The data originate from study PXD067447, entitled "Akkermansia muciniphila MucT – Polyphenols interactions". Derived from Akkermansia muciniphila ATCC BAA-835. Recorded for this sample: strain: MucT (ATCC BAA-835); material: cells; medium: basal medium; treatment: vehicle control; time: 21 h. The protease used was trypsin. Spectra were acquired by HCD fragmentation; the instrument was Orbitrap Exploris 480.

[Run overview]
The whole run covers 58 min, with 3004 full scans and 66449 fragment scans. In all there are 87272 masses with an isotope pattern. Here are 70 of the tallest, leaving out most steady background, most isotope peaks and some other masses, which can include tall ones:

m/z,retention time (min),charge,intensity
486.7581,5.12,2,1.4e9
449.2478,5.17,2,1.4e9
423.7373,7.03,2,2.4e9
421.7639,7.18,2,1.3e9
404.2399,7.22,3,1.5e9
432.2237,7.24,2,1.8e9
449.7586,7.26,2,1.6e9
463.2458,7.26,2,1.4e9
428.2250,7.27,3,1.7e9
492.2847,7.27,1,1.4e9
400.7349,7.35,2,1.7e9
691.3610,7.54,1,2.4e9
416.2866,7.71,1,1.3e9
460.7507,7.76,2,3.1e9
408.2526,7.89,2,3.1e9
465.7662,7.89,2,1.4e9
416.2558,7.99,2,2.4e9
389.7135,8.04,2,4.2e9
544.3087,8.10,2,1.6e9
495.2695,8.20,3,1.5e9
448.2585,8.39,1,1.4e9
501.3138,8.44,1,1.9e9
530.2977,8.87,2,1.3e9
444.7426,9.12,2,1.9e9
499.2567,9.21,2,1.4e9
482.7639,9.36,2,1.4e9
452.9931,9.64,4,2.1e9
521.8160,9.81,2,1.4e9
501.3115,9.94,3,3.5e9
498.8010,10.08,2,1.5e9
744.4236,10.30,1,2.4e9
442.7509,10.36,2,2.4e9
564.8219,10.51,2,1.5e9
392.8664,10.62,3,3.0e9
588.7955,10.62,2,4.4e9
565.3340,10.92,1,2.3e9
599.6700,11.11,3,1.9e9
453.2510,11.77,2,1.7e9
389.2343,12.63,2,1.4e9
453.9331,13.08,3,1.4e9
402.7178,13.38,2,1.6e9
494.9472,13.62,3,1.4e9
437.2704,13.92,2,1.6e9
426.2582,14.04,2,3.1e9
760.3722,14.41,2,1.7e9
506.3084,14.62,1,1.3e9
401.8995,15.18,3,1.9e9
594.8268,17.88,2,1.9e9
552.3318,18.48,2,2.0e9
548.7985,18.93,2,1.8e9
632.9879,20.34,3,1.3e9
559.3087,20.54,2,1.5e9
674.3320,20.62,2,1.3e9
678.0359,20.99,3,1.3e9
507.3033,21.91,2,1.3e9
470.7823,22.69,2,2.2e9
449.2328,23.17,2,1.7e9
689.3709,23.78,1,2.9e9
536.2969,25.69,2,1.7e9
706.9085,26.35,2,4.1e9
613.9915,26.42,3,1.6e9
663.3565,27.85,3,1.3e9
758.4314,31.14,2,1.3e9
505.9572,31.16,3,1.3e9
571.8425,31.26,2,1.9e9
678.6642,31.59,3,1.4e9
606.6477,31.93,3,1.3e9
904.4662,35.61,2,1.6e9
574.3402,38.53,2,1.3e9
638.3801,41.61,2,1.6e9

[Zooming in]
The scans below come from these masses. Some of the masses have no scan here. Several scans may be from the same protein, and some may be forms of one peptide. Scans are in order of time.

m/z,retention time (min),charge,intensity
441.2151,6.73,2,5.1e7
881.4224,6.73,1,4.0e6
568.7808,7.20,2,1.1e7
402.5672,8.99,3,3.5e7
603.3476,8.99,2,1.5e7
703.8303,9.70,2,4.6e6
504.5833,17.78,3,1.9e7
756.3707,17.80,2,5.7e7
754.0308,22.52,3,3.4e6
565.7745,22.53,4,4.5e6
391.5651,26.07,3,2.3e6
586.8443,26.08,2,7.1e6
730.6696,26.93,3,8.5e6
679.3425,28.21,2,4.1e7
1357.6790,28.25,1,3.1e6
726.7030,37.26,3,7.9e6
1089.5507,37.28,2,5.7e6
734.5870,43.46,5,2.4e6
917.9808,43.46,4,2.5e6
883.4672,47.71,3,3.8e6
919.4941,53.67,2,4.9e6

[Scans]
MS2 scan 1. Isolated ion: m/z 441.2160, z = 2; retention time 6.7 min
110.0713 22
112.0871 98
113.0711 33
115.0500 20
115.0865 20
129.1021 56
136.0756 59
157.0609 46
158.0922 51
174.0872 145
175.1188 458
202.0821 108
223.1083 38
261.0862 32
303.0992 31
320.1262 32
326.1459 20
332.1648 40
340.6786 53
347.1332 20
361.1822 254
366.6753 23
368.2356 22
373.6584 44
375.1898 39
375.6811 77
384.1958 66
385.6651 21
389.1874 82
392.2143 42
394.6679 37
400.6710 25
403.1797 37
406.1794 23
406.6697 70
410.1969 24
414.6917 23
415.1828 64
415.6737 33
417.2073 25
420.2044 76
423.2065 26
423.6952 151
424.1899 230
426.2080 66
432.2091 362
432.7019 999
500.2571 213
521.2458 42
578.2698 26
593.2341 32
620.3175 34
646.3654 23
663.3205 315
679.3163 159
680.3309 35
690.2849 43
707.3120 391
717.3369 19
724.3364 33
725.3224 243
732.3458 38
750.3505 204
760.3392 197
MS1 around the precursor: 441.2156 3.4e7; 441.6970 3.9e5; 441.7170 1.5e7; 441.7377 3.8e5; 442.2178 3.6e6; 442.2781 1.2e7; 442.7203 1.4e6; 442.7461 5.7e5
Peak labels:
175.1188,y(1) +R
361.1822,y(3) +GE
340.6786,y(5)++ +YR
384.1958,y(6)++ +S
202.0821,b(2) +NS
521.2458,b(4) +YR
578.2698,b(5) +G
707.3120,b(6) +E
158.0922,y(1)-NH3
500.2571,y(4)-NH3
663.3205,y(5)-NH3
332.1648,y(5)-NH3++
750.3505,y(6)-NH3
375.1898,y(6)-H2O++
375.6811,y(6)-NH3++
347.1332,b(3)-H2O
690.2849,b(6)-NH3
174.0872,a(2)
679.3163,a(6)
432.2091,parent-H2O++
432.7019,parent-NH3++
112.0871,immonium R-NH3
136.0756,immonium Y
Call: NSYRGER
P(correct): 0.98
Competing matches: nothing close
Source protein: RNA helicase (Amuc_0452, B2UNH8)

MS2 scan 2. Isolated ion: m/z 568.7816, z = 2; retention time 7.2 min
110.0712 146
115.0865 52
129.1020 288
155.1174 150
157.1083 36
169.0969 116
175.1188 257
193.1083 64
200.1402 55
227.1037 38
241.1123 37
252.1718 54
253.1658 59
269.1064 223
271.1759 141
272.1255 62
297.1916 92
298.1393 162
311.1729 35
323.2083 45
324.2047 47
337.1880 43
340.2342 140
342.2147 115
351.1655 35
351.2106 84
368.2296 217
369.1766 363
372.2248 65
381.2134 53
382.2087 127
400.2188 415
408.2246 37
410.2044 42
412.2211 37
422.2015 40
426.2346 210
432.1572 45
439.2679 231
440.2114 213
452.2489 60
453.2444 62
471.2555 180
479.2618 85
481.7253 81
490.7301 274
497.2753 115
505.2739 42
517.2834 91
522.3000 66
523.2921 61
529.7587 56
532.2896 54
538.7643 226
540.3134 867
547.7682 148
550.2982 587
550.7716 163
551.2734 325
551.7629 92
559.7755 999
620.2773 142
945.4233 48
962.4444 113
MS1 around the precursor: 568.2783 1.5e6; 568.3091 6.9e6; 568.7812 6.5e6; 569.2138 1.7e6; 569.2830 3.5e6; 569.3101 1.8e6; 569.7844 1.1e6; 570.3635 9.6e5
Peak labels:
175.1188,y(1) +R
517.2834,y(4) +RGE
620.2773,b(6)
962.4444,b(9) +RGE
481.7253,b(9)++
157.1083,y(1)-H2O
351.1655,y(6)-H2O++
945.4233,b(9)-NH3
559.7755,parent-H2O++
Call: GGFRSDRGER
P(correct): 0.60
Competing matches: another sequence or form (confidence 0.40)
Source protein: RNA helicase (Amuc_0452, B2UNH8), if the peptide is right

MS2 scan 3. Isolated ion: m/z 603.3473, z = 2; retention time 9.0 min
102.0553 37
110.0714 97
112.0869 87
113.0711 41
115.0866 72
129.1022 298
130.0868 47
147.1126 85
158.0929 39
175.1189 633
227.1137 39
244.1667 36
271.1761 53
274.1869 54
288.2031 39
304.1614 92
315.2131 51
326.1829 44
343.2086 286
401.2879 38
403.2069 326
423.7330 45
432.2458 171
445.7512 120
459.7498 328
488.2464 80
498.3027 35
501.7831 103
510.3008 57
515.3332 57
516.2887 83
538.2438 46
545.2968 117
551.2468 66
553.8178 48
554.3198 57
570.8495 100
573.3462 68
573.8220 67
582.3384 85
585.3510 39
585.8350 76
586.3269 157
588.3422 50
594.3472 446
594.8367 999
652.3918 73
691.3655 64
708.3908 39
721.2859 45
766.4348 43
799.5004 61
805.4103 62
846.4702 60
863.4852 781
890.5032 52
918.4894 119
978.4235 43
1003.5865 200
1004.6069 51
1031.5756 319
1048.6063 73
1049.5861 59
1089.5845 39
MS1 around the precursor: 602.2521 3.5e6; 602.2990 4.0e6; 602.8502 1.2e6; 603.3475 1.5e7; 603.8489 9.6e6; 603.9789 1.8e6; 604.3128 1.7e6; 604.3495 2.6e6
Peak labels:
175.1189,y(1) +R
288.2031,y(2) +I
401.2879,y(3) +L
515.3332,y(4) +N
652.3918,y(5) +H
766.4348,y(6) +N
863.4852,y(7) +P
432.2458,y(7)++
510.3008,y(8)++ +R
553.8178,y(9)++ +S
343.2086,b(3) +VSR
691.3655,b(6) +PNH
805.4103,b(7) +N
403.2069,b(7)++
918.4894,b(8) +L
459.7498,b(8)++
1031.5756,b(9) +I
516.2887,b(9)++
158.0929,y(1)-NH3
271.1761,y(2)-NH3
498.3027,y(4)-NH3
846.4702,y(7)-NH3
423.7330,y(7)-NH3++
501.7831,y(8)-NH3++
1089.5845,y(9)-NH3
545.2968,y(9)-NH3++
326.1829,b(3)-NH3
315.2131,a(3)
890.5032,a(8)
1003.5865,a(9)
594.3472,parent-H2O++
594.8367,parent-NH3++
110.0714,immonium H
112.0869,immonium R-NH3
554.3198,y(9)++ 13C
Call: VSRPNHNLIR
P(correct): 0.99
Competing matches: nothing close
Source protein: Aminoglycoside phosphotransferase (Amuc_0729, B2UQ31)

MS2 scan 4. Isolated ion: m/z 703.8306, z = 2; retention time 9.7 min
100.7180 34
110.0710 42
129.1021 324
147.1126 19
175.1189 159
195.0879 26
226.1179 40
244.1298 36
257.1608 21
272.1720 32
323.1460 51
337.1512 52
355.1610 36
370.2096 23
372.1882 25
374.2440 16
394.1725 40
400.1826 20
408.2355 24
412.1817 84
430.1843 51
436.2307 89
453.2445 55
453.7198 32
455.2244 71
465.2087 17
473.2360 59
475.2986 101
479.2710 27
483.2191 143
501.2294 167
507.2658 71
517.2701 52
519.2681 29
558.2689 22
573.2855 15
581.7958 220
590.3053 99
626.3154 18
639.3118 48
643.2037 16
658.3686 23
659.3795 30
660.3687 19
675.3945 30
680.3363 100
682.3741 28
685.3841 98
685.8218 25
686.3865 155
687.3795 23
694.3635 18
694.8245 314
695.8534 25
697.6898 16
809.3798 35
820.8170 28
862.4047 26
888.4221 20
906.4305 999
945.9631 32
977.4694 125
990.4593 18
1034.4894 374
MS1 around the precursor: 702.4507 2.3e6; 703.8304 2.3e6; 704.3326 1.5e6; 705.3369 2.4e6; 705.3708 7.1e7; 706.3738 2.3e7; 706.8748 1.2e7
Peak labels:
175.1189,y(1) +R
272.1720,y(2) +P
517.2701,y(5) +SGT
680.3363,y(6) +Y
809.3798,y(7) +E
906.4305,y(8) +P
453.7198,y(8)++
977.4694,y(9) +A
1034.4894,y(10) +G
581.7958,y(11)++ +K
639.3118,y(12)++ +D
501.2294,b(5)
888.4221,y(8)-H2O
573.2855,y(11)-NH3++
355.1610,b(3)-H2O
412.1817,b(4)-H2O
483.2191,b(5)-H2O
473.2360,a(5)
694.8245,parent-H2O++
226.1179,int(GAP)
244.1298,int(DK)
257.1608,int(KGA)
372.1882,int(DKGA)
Call: EDKGAPEYSGTPR
P(correct): 0.99
Competing matches: nothing close
Source protein: RNA helicase (Amuc_0452, B2UNH8)

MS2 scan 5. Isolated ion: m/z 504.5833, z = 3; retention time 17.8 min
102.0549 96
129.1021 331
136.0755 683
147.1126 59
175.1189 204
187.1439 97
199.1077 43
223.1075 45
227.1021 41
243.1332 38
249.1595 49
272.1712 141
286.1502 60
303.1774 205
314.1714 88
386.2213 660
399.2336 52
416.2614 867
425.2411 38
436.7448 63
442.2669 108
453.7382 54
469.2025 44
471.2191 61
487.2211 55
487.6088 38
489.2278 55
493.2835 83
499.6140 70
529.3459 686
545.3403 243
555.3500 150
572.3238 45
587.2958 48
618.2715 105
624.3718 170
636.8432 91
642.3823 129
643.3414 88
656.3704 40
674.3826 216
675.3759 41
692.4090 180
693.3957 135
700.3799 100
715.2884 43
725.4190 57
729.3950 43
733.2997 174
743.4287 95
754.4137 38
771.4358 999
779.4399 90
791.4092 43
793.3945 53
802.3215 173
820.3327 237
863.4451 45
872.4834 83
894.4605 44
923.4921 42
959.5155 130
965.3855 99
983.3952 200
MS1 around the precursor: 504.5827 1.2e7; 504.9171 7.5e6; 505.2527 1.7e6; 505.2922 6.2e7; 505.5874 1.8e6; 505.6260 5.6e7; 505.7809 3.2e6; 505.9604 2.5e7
Peak labels:
175.1189,y(1) +R
303.1774,y(2) +Q
416.2614,y(3) +L
529.3459,y(4) +I
692.4090,y(5) +Y
779.4399,y(6) +S
894.4605,y(7) +D
489.2278,b(5)
618.2715,b(6) +E
733.2997,b(7) +D
820.3327,b(8) +S
983.3952,b(9) +Y
286.1502,y(2)-NH3
399.2336,y(3)-NH3
675.3759,y(5)-NH3
199.1077,b(2)-NH3
471.2191,b(5)-H2O
715.2884,b(7)-H2O
802.3215,b(8)-H2O
965.3855,b(9)-H2O
102.0549,immonium E
136.0755,immonium Y
Call: KSDGTEDSYILQR
P(correct): 0.99
Competing matches: nothing close
Source protein: Aminoglycoside phosphotransferase (Amuc_0729, B2UQ31)
Another precursor seems to contribute: KLEALSTPELREK [z=3] - y(1) 147.1126, b(4) 442.2669, y(4) 545.3403, b(5) 555.3500, b(6) 642.3823, y(5) 674.3826, b(7) 743.4287, y(6) 771.4358, y(7) 872.4834, y(8) 959.5155

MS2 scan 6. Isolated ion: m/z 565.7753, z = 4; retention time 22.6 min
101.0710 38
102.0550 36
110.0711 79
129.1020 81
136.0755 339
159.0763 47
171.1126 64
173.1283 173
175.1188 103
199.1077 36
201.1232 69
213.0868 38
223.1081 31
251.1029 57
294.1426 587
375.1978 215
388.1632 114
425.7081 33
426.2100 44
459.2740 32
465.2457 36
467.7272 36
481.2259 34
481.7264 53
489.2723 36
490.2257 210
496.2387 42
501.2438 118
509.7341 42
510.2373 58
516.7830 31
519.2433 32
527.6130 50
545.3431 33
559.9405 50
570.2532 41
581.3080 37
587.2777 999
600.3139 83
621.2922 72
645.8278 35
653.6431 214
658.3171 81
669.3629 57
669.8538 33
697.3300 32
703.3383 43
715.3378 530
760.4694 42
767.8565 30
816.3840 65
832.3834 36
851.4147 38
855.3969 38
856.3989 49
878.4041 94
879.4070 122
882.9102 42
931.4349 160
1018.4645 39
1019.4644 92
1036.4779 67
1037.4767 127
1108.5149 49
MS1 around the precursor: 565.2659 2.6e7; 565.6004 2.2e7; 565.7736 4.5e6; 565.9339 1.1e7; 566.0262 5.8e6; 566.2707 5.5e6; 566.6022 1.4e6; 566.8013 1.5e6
Peak labels:
175.1188,y(1) +R
459.2740,y(7)++
516.7830,y(8)++ +D
581.3080,y(9)++ +E
645.8278,y(10)++ +E
703.3383,y(11)++ +D
767.8565,y(12)++ +E
832.3834,y(13)++ +E
882.9102,y(14)++ +T
931.4349,y(15)++ +P
621.2922,y(15)+++
653.6431,y(16)+++ +P
201.1232,b(2) +TV
855.3969,b(8)
173.1283,a(2)
102.0550,immonium E
Call: TVTPPTEEDEEDLDKVRMR
P(correct): 0.99
Competing matches: nothing close
Source protein: Aminoglycoside phosphotransferase (Amuc_0729, B2UQ31)
Another precursor seems to contribute: SYHLVDYTGAPDAER [z=3] - b(2) 251.1029, y(3) 375.1978, b(3) 388.1632, y(4) 490.2257, b(4) 501.2438, y(5) 587.2777, b(5) 600.3139, y(6) 658.3171, b(6) 715.3378, y(8) 816.3840, b(7) 878.4041, b(9) 1036.4779

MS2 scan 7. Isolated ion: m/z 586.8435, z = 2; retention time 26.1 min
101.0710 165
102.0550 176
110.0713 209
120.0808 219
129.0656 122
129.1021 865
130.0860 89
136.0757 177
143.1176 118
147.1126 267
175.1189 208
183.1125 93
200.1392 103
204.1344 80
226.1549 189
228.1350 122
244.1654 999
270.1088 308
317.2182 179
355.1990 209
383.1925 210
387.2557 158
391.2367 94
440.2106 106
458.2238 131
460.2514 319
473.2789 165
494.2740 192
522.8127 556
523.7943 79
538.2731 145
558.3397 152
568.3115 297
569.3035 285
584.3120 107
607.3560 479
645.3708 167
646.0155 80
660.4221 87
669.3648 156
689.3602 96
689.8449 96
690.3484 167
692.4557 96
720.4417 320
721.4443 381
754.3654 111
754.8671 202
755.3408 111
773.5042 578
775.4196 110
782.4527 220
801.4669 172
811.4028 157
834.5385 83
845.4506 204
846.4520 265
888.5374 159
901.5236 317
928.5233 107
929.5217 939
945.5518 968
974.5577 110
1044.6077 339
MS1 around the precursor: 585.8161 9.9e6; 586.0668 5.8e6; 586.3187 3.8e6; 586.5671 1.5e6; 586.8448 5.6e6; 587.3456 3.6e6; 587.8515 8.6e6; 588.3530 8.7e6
Peak labels:
147.1126,y(1) +K
244.1654,y(2) +P
391.2367,y(3) +F
660.4221,y(5) +RI
773.5042,y(6) +I
387.2557,y(6)++
888.5374,y(7) +D
945.5518,y(8) +G
473.2789,y(8)++
1044.6077,y(9) +V
522.8127,y(9)++
558.3397,y(10)++ +A
129.0656,b(2) +GA
228.1350,b(3) +V
669.3648,b(7)
782.4527,b(8) +I
929.5217,b(9) +F
129.1021,y(1)-H2O
130.0860,y(1)-NH3
226.1549,y(2)-H2O
928.5233,y(8)-NH3
101.0710,a(2)
200.1392,a(3)
901.5236,a(9)
120.0808,immonium F
Call: GAVGDIRIFPK
P(correct): 0.99
Competing matches: nothing close
Source protein: RNA helicase (Amuc_0452, B2UNH8)

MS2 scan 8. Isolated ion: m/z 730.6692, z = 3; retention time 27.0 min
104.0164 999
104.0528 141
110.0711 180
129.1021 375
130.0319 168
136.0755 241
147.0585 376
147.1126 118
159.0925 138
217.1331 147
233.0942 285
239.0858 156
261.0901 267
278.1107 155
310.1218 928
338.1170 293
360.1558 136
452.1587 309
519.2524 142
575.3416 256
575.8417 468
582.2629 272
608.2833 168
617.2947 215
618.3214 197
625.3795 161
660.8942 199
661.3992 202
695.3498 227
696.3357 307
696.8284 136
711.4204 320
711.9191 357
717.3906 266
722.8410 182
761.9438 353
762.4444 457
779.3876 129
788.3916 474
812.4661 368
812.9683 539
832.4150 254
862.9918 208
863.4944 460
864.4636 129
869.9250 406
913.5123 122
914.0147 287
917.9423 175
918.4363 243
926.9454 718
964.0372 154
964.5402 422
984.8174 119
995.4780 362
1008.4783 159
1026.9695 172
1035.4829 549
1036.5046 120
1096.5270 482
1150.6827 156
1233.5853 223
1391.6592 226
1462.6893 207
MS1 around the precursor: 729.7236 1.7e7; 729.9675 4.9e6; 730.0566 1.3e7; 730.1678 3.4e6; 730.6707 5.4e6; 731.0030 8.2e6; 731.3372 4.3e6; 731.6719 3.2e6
Peak labels:
519.2524,y(4)
618.3214,y(5) +V
717.3906,y(6) +V
832.4150,y(7) +D
995.4780,y(8) +Y
1096.5270,y(9) +T
1233.5853,y(10) +H
617.2947,y(10)++
1391.6592,y(12) +GT
696.3357,y(12)++
1462.6893,y(13) +A
788.3916,y(14)++ +L
869.9250,y(15)++ +Y
926.9454,y(16)++ +N
1008.4783,y(17)++ +Y
338.1170,b(2) +C[+71.0371]Y
452.1587,b(3) +N
722.8410,y(13)-H2O++
779.3876,y(14)-H2O++
917.9423,y(16)-H2O++
918.4363,y(16)-NH3++
147.0585,a(1)
310.1218,a(2)
110.0711,immonium H
136.0755,immonium Y
Call: C[+71.0371]YNYLAGTHTYDVVENTR
P(correct): 0.90
Competing matches: nothing close
Source protein: Aminoglycoside phosphotransferase (Amuc_0729, B2UQ31)

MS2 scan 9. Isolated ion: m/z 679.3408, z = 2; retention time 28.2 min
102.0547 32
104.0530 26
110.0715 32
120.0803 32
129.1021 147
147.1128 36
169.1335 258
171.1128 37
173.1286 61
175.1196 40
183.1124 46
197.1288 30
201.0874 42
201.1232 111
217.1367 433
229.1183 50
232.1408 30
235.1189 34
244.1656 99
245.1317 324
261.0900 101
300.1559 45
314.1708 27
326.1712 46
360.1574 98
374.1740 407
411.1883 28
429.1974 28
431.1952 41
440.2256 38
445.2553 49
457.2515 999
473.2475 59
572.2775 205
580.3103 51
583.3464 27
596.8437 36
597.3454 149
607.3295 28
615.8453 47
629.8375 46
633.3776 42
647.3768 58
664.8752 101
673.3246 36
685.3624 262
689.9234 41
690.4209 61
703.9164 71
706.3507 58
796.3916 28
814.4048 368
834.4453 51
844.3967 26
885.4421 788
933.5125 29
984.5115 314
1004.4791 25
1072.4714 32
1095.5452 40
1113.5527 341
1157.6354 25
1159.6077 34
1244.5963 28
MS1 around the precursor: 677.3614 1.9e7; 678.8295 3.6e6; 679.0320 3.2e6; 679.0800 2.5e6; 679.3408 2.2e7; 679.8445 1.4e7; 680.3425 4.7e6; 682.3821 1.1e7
Peak labels:
175.1196,y(1) +R
232.1408,y(2) +G
457.2515,y(4) +PQ
572.2775,y(5) +D
685.3624,y(6) +L
814.4048,y(7) +E
885.4421,y(8) +A
984.5115,y(9) +V
1113.5527,y(10) +E
1244.5963,y(11) +M
245.1317,b(2) +LM
374.1740,b(3) +E
473.2475,b(4) +V
673.3246,b(6) +AE
440.2256,y(4)-NH3
796.3916,y(7)-H2O
1095.5452,y(10)-H2O
217.1367,a(2)
171.1128,int(VA)
201.0874,int(AE)
201.1232,int(EV-CO)
229.1183,int(EV)
261.0900,int(ME)
300.1559,int(EVA)
314.1708,int(AEL)
326.1712,int(LDP)
360.1574,int(MEV)
429.1974,int(EVAE)
431.1952,int(MEVA)
102.0547,immonium E
104.0530,immonium M
Call: LMEVAELDPQGR
P(correct): 0.99
Competing matches: nothing close
Source protein: Aminoglycoside phosphotransferase (Amuc_0729, B2UQ31)

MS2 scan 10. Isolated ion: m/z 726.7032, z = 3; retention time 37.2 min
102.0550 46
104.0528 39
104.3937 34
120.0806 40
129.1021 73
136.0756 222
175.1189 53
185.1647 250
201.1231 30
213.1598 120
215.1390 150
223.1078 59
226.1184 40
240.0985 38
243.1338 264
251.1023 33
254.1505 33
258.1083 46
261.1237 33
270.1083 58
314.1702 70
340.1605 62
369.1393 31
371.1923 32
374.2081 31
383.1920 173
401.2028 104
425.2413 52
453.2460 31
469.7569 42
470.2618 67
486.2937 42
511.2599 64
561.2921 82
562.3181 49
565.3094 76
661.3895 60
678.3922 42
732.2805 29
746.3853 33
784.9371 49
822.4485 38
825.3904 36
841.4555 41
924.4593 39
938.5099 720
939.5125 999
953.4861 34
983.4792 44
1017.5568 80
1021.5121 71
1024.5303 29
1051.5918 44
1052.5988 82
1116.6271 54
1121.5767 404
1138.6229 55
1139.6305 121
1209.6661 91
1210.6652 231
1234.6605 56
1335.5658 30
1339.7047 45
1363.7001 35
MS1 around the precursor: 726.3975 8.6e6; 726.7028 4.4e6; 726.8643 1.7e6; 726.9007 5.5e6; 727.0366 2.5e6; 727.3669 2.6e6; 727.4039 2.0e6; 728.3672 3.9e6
Peak labels:
175.1189,y(1) +R
822.4485,y(6)
953.4861,y(7) +M
1024.5303,y(8) +A
1121.5767,y(9) +P
561.2921,y(9)++
1234.6605,y(10) +L
1363.7001,y(11) +E
746.3853,y(12)++ +Q
983.4792,y(16)++
213.1598,b(2) +LV
185.1647,a(2)
371.1923,int(IEQ)
102.0550,immonium E
104.0528,immonium M
136.0756,immonium Y
Call: LVECIEQELPAMEQYVKR
P(correct): 0.99
Competing matches: nothing close
Source protein: Aminoglycoside phosphotransferase (Amuc_0729, B2UQ31)
Another precursor seems to contribute: IEASLPYIYGIGR [z=2] - b(2) 243.1338, b(3) 314.1702, b(4) 401.2028, y(5) 565.3094, y(6) 678.3922, y(7) 841.4555, y(8) 938.5099, y(9) 1051.5918, y(10) 1138.6229, y(11) 1209.6661

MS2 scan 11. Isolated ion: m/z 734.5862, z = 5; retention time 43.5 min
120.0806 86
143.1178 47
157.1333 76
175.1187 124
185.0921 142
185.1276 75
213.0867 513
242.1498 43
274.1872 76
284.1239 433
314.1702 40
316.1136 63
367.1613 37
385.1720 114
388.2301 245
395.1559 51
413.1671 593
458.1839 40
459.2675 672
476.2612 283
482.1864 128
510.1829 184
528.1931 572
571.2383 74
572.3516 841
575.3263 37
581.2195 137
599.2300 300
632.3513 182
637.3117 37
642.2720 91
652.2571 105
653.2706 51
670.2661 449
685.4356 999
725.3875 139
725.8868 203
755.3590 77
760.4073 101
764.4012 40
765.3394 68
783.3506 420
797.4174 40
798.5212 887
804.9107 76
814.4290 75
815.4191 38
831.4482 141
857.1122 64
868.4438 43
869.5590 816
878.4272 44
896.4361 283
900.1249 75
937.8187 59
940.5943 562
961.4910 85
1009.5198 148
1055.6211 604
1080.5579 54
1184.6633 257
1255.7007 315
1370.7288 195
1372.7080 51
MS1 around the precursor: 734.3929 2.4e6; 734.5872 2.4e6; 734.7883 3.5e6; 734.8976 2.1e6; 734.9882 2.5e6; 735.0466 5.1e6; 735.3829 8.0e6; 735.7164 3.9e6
Peak labels:
175.1187,y(1) +R
804.9107,y(14)++
857.1122,y(23)+++
900.1249,y(24)+++ +E
937.8187,y(25)+++ +I
961.4910,y(26)+++ +A
185.1276,b(2) +IA
242.1498,b(3) +G
1009.5198,y(18)-H2O++
157.1333,a(2)
120.0806,immonium F
Call: IAGIGDLFAIEGEFVTGKEIPSGHINTTYKATYR
P(correct): 0.60
Competing matches: another sequence or form (confidence 0.40)
Source protein: Aminoglycoside phosphotransferase (Amuc_0729, B2UQ31), if the peptide is right
Another precursor seems to contribute: VPDVKVVPDAEDAALLLANVR [z=3] - y(2) 274.1872, y(3) 388.2301, y(4) 459.2675, y(5) 572.3516, y(6) 685.4356, y(7) 798.5212, y(8) 869.5590, y(9) 940.5943, y(10) 1055.6211, y(11) 1184.6633, y(12) 1255.7007, y(13) 1370.7288

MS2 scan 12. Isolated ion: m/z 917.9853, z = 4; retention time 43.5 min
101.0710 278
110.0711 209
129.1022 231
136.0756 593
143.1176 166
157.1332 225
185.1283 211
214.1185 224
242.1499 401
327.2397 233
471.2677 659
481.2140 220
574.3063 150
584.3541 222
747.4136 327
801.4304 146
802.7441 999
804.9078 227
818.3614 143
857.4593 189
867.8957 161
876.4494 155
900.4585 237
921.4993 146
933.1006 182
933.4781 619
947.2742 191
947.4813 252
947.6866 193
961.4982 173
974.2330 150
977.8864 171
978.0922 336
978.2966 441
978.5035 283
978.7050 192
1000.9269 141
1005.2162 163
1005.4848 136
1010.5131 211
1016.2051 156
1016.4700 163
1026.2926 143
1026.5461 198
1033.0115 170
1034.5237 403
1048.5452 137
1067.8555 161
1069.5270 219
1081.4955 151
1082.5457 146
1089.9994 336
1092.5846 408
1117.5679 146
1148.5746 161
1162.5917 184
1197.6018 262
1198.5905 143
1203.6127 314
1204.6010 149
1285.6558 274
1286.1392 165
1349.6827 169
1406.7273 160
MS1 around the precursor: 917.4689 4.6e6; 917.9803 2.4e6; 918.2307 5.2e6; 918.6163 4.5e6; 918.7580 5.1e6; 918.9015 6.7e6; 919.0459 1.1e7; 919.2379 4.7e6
Peak labels:
801.4304,y(6)
1117.5679,y(9) +NTT
804.9078,y(14)++
1349.6827,y(24)++
961.4982,y(26)+++ +AI
1010.5131,y(27)+++ +F
185.1283,b(2) +IA
242.1499,b(3) +G
1406.7273,y(12)-H2O
157.1332,a(2)
110.0711,immonium H
136.0756,immonium Y
Call: IAGIGDLFAIEGEFVTGKEIPSGHINTTYKATYR
P(correct): 0.60
Competing matches: another sequence or form (confidence 0.40)
Source protein: Aminoglycoside phosphotransferase (Amuc_0729, B2UQ31), if the peptide is right

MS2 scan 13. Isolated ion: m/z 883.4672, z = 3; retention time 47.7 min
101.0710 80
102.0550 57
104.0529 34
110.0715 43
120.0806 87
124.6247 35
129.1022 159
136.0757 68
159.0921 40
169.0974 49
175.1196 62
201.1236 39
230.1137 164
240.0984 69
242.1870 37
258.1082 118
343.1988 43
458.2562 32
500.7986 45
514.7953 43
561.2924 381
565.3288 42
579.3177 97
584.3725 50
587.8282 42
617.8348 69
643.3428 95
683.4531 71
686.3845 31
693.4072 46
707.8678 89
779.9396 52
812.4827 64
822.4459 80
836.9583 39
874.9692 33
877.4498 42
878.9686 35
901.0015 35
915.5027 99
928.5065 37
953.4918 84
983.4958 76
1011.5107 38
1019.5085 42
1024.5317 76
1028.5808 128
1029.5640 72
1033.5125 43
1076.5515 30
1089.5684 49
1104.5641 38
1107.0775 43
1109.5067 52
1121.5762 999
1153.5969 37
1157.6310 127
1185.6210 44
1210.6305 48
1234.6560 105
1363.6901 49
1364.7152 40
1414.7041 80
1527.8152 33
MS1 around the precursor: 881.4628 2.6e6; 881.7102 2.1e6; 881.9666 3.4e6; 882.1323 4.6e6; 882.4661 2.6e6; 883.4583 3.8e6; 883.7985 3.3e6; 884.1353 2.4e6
Compared with scan 10, this peptide measures about 470.29 Da heavier. Recurring here: scan 10's y(1), y(6), y(7), y(8), y(9), y(9)++, y(10) and y(11). Shifted by that mass: that scan's b(2) to 683.4531 (b(6) here).
Peak labels:
175.1196,y(1) +R
693.4072,y(5)
822.4459,y(6) +E
953.4918,y(7) +M
1024.5317,y(8) +A
1121.5762,y(9) +P
561.2924,y(9)++
1234.6560,y(10) +L
617.8348,y(10)++
1363.6901,y(11) +E
1089.5684,y(18)++
1153.5969,y(19)++ +K
230.1137,b(2) +TQ
343.1988,b(3) +L
584.3725,b(5) +KL
683.4531,b(6) +V
812.4827,b(7) +E
915.5027,b(8) +C
458.2562,b(8)++
1028.5808,b(9) +I
514.7953,b(9)++
1157.6310,b(10) +E
579.3177,b(10)++
643.3428,b(11)++ +Q
1414.7041,b(12) +E
707.8678,b(12)++
1527.8152,b(13) +L
1104.5641,y(9)-NH3
1033.5125,b(18)-H2O++
877.4498,parent-H2O+++
169.0974,int(PA)
240.0984,int(EQ-H2O)
242.1870,int(LK)
258.1082,int(EQ)
101.0710,immonium Q
102.0550,immonium E
104.0529,immonium M
136.0757,immonium Y
Call: TQLKLVECIEQELPAMEQYVKR
P(correct): 0.99
Competing matches: nothing close
Source protein: Aminoglycoside phosphotransferase (Amuc_0729, B2UQ31)

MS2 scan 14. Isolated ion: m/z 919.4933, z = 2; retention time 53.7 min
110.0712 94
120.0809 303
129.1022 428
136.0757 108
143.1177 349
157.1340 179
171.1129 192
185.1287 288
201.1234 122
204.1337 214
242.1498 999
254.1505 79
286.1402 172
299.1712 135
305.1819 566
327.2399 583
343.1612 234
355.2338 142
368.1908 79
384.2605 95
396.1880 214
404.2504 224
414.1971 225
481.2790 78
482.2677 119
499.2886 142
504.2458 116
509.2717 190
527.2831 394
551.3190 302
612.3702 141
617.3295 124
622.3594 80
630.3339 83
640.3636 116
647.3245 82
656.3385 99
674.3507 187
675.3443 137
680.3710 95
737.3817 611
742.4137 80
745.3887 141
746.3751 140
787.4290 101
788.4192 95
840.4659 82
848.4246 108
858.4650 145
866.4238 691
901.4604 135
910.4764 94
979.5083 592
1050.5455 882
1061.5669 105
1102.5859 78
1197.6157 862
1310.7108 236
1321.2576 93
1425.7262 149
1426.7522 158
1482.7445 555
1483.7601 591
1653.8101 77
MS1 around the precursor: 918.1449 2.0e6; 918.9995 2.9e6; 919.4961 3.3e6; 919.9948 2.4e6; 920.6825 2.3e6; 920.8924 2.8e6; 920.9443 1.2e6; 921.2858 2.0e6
Peak labels:
204.1337,y(2) +GK
305.1819,y(3) +T
404.2504,y(4) +V
551.3190,y(5) +F
737.3817,y(7) +GE
866.4238,y(8) +E
979.5083,y(9) +I
1050.5455,y(10) +A
1197.6157,y(11) +F
1425.7262,y(13) +DL
1482.7445,y(14) +G
185.1287,b(2) +IA
242.1498,b(3) +G
355.2338,b(4) +I
527.2831,b(6) +GD
640.3636,b(7) +L
787.4290,b(8) +F
858.4650,b(9) +A
129.1022,y(1)-H2O
509.2717,b(6)-H2O
622.3594,b(7)-H2O
840.4659,b(9)-H2O
157.1340,a(2)
327.2399,a(4)
499.2886,a(6)
612.3702,a(7)
910.4764,parent-NH3++
143.1177,int(GI-CO)
171.1129,int(GI)
201.1234,int(VT)
286.1402,int(IGD)
299.1712,int(AGIG)
343.1612,int(GIGD)
120.0809,immonium F
1483.7601,y(14) 13C
Call: IAGIGDLFAIEGEFVTGK via the M+1 peak
P(correct): 0.99
Competing matches: nothing close
Source protein: Aminoglycoside phosphotransferase (Amuc_0729, B2UQ31)

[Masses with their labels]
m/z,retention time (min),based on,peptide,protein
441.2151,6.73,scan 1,NSYRGER,RNA helicase (B2UNH8)
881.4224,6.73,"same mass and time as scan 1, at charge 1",NSYRGER,RNA helicase (B2UNH8)
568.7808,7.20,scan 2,GGFRSDRGER (uncertain),"RNA helicase (B2UNH8), if the peptide is right"
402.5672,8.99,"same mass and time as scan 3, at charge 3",VSRPNHNLIR,Aminoglycoside phosphotransferase (B2UQ31)
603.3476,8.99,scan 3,VSRPNHNLIR,Aminoglycoside phosphotransferase (B2UQ31)
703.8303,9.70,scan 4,EDKGAPEYSGTPR,RNA helicase (B2UNH8)
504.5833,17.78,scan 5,KSDGTEDSYILQR,Aminoglycoside phosphotransferase (B2UQ31)
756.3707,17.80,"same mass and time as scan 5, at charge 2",KSDGTEDSYILQR,Aminoglycoside phosphotransferase (B2UQ31)
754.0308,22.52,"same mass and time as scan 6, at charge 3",TVTPPTEEDEEDLDKVRMR,Aminoglycoside phosphotransferase (B2UQ31)
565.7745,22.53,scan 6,TVTPPTEEDEEDLDKVRMR,Aminoglycoside phosphotransferase (B2UQ31)
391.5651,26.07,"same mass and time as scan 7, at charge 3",GAVGDIRIFPK,RNA helicase (B2UNH8)
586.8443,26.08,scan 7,GAVGDIRIFPK,RNA helicase (B2UNH8)
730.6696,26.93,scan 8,C[+71.0371]YNYLAGTHTYDVVENTR,Aminoglycoside phosphotransferase (B2UQ31)
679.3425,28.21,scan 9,LMEVAELDPQGR,Aminoglycoside phosphotransferase (B2UQ31)
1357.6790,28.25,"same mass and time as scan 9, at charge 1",LMEVAELDPQGR,Aminoglycoside phosphotransferase (B2UQ31)
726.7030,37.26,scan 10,LVECIEQELPAMEQYVKR,Aminoglycoside phosphotransferase (B2UQ31)
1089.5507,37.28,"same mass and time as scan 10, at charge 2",LVECIEQELPAMEQYVKR,Aminoglycoside phosphotransferase (B2UQ31)
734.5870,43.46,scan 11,IAGIGDLFAIEGEFVTGKEIPSGHINTTYKATYR (uncertain),"Aminoglycoside phosphotransferase (B2UQ31), if the peptide is right"
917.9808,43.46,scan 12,IAGIGDLFAIEGEFVTGKEIPSGHINTTYKATYR (uncertain),"Aminoglycoside phosphotransferase (B2UQ31), if the peptide is right"
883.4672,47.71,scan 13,TQLKLVECIEQELPAMEQYVKR,Aminoglycoside phosphotransferase (B2UQ31)
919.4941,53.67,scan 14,IAGIGDLFAIEGEFVTGK via the M+1 peak,Aminoglycoside phosphotransferase (B2UQ31)

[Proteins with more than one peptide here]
- Scans 1, 4 and 7: 3 peptides of RNA helicase (Amuc_0452, B2UNH8). These scans cover residues 498-508, 540-552 and 562-568 of its 604 residues. Scan 2 may belong here too.
- Scans 3, 5, 6, 8, 9, 10, 13 and 14: 8 peptides of Aminoglycoside phosphotransferase (Amuc_0729, B2UQ31). These scans cover residues 18-35, 52-64, 125-142, 183-194, 271-289, 344-353 and 356-377 of its 385 residues. Scans 11 and 12 may belong here too.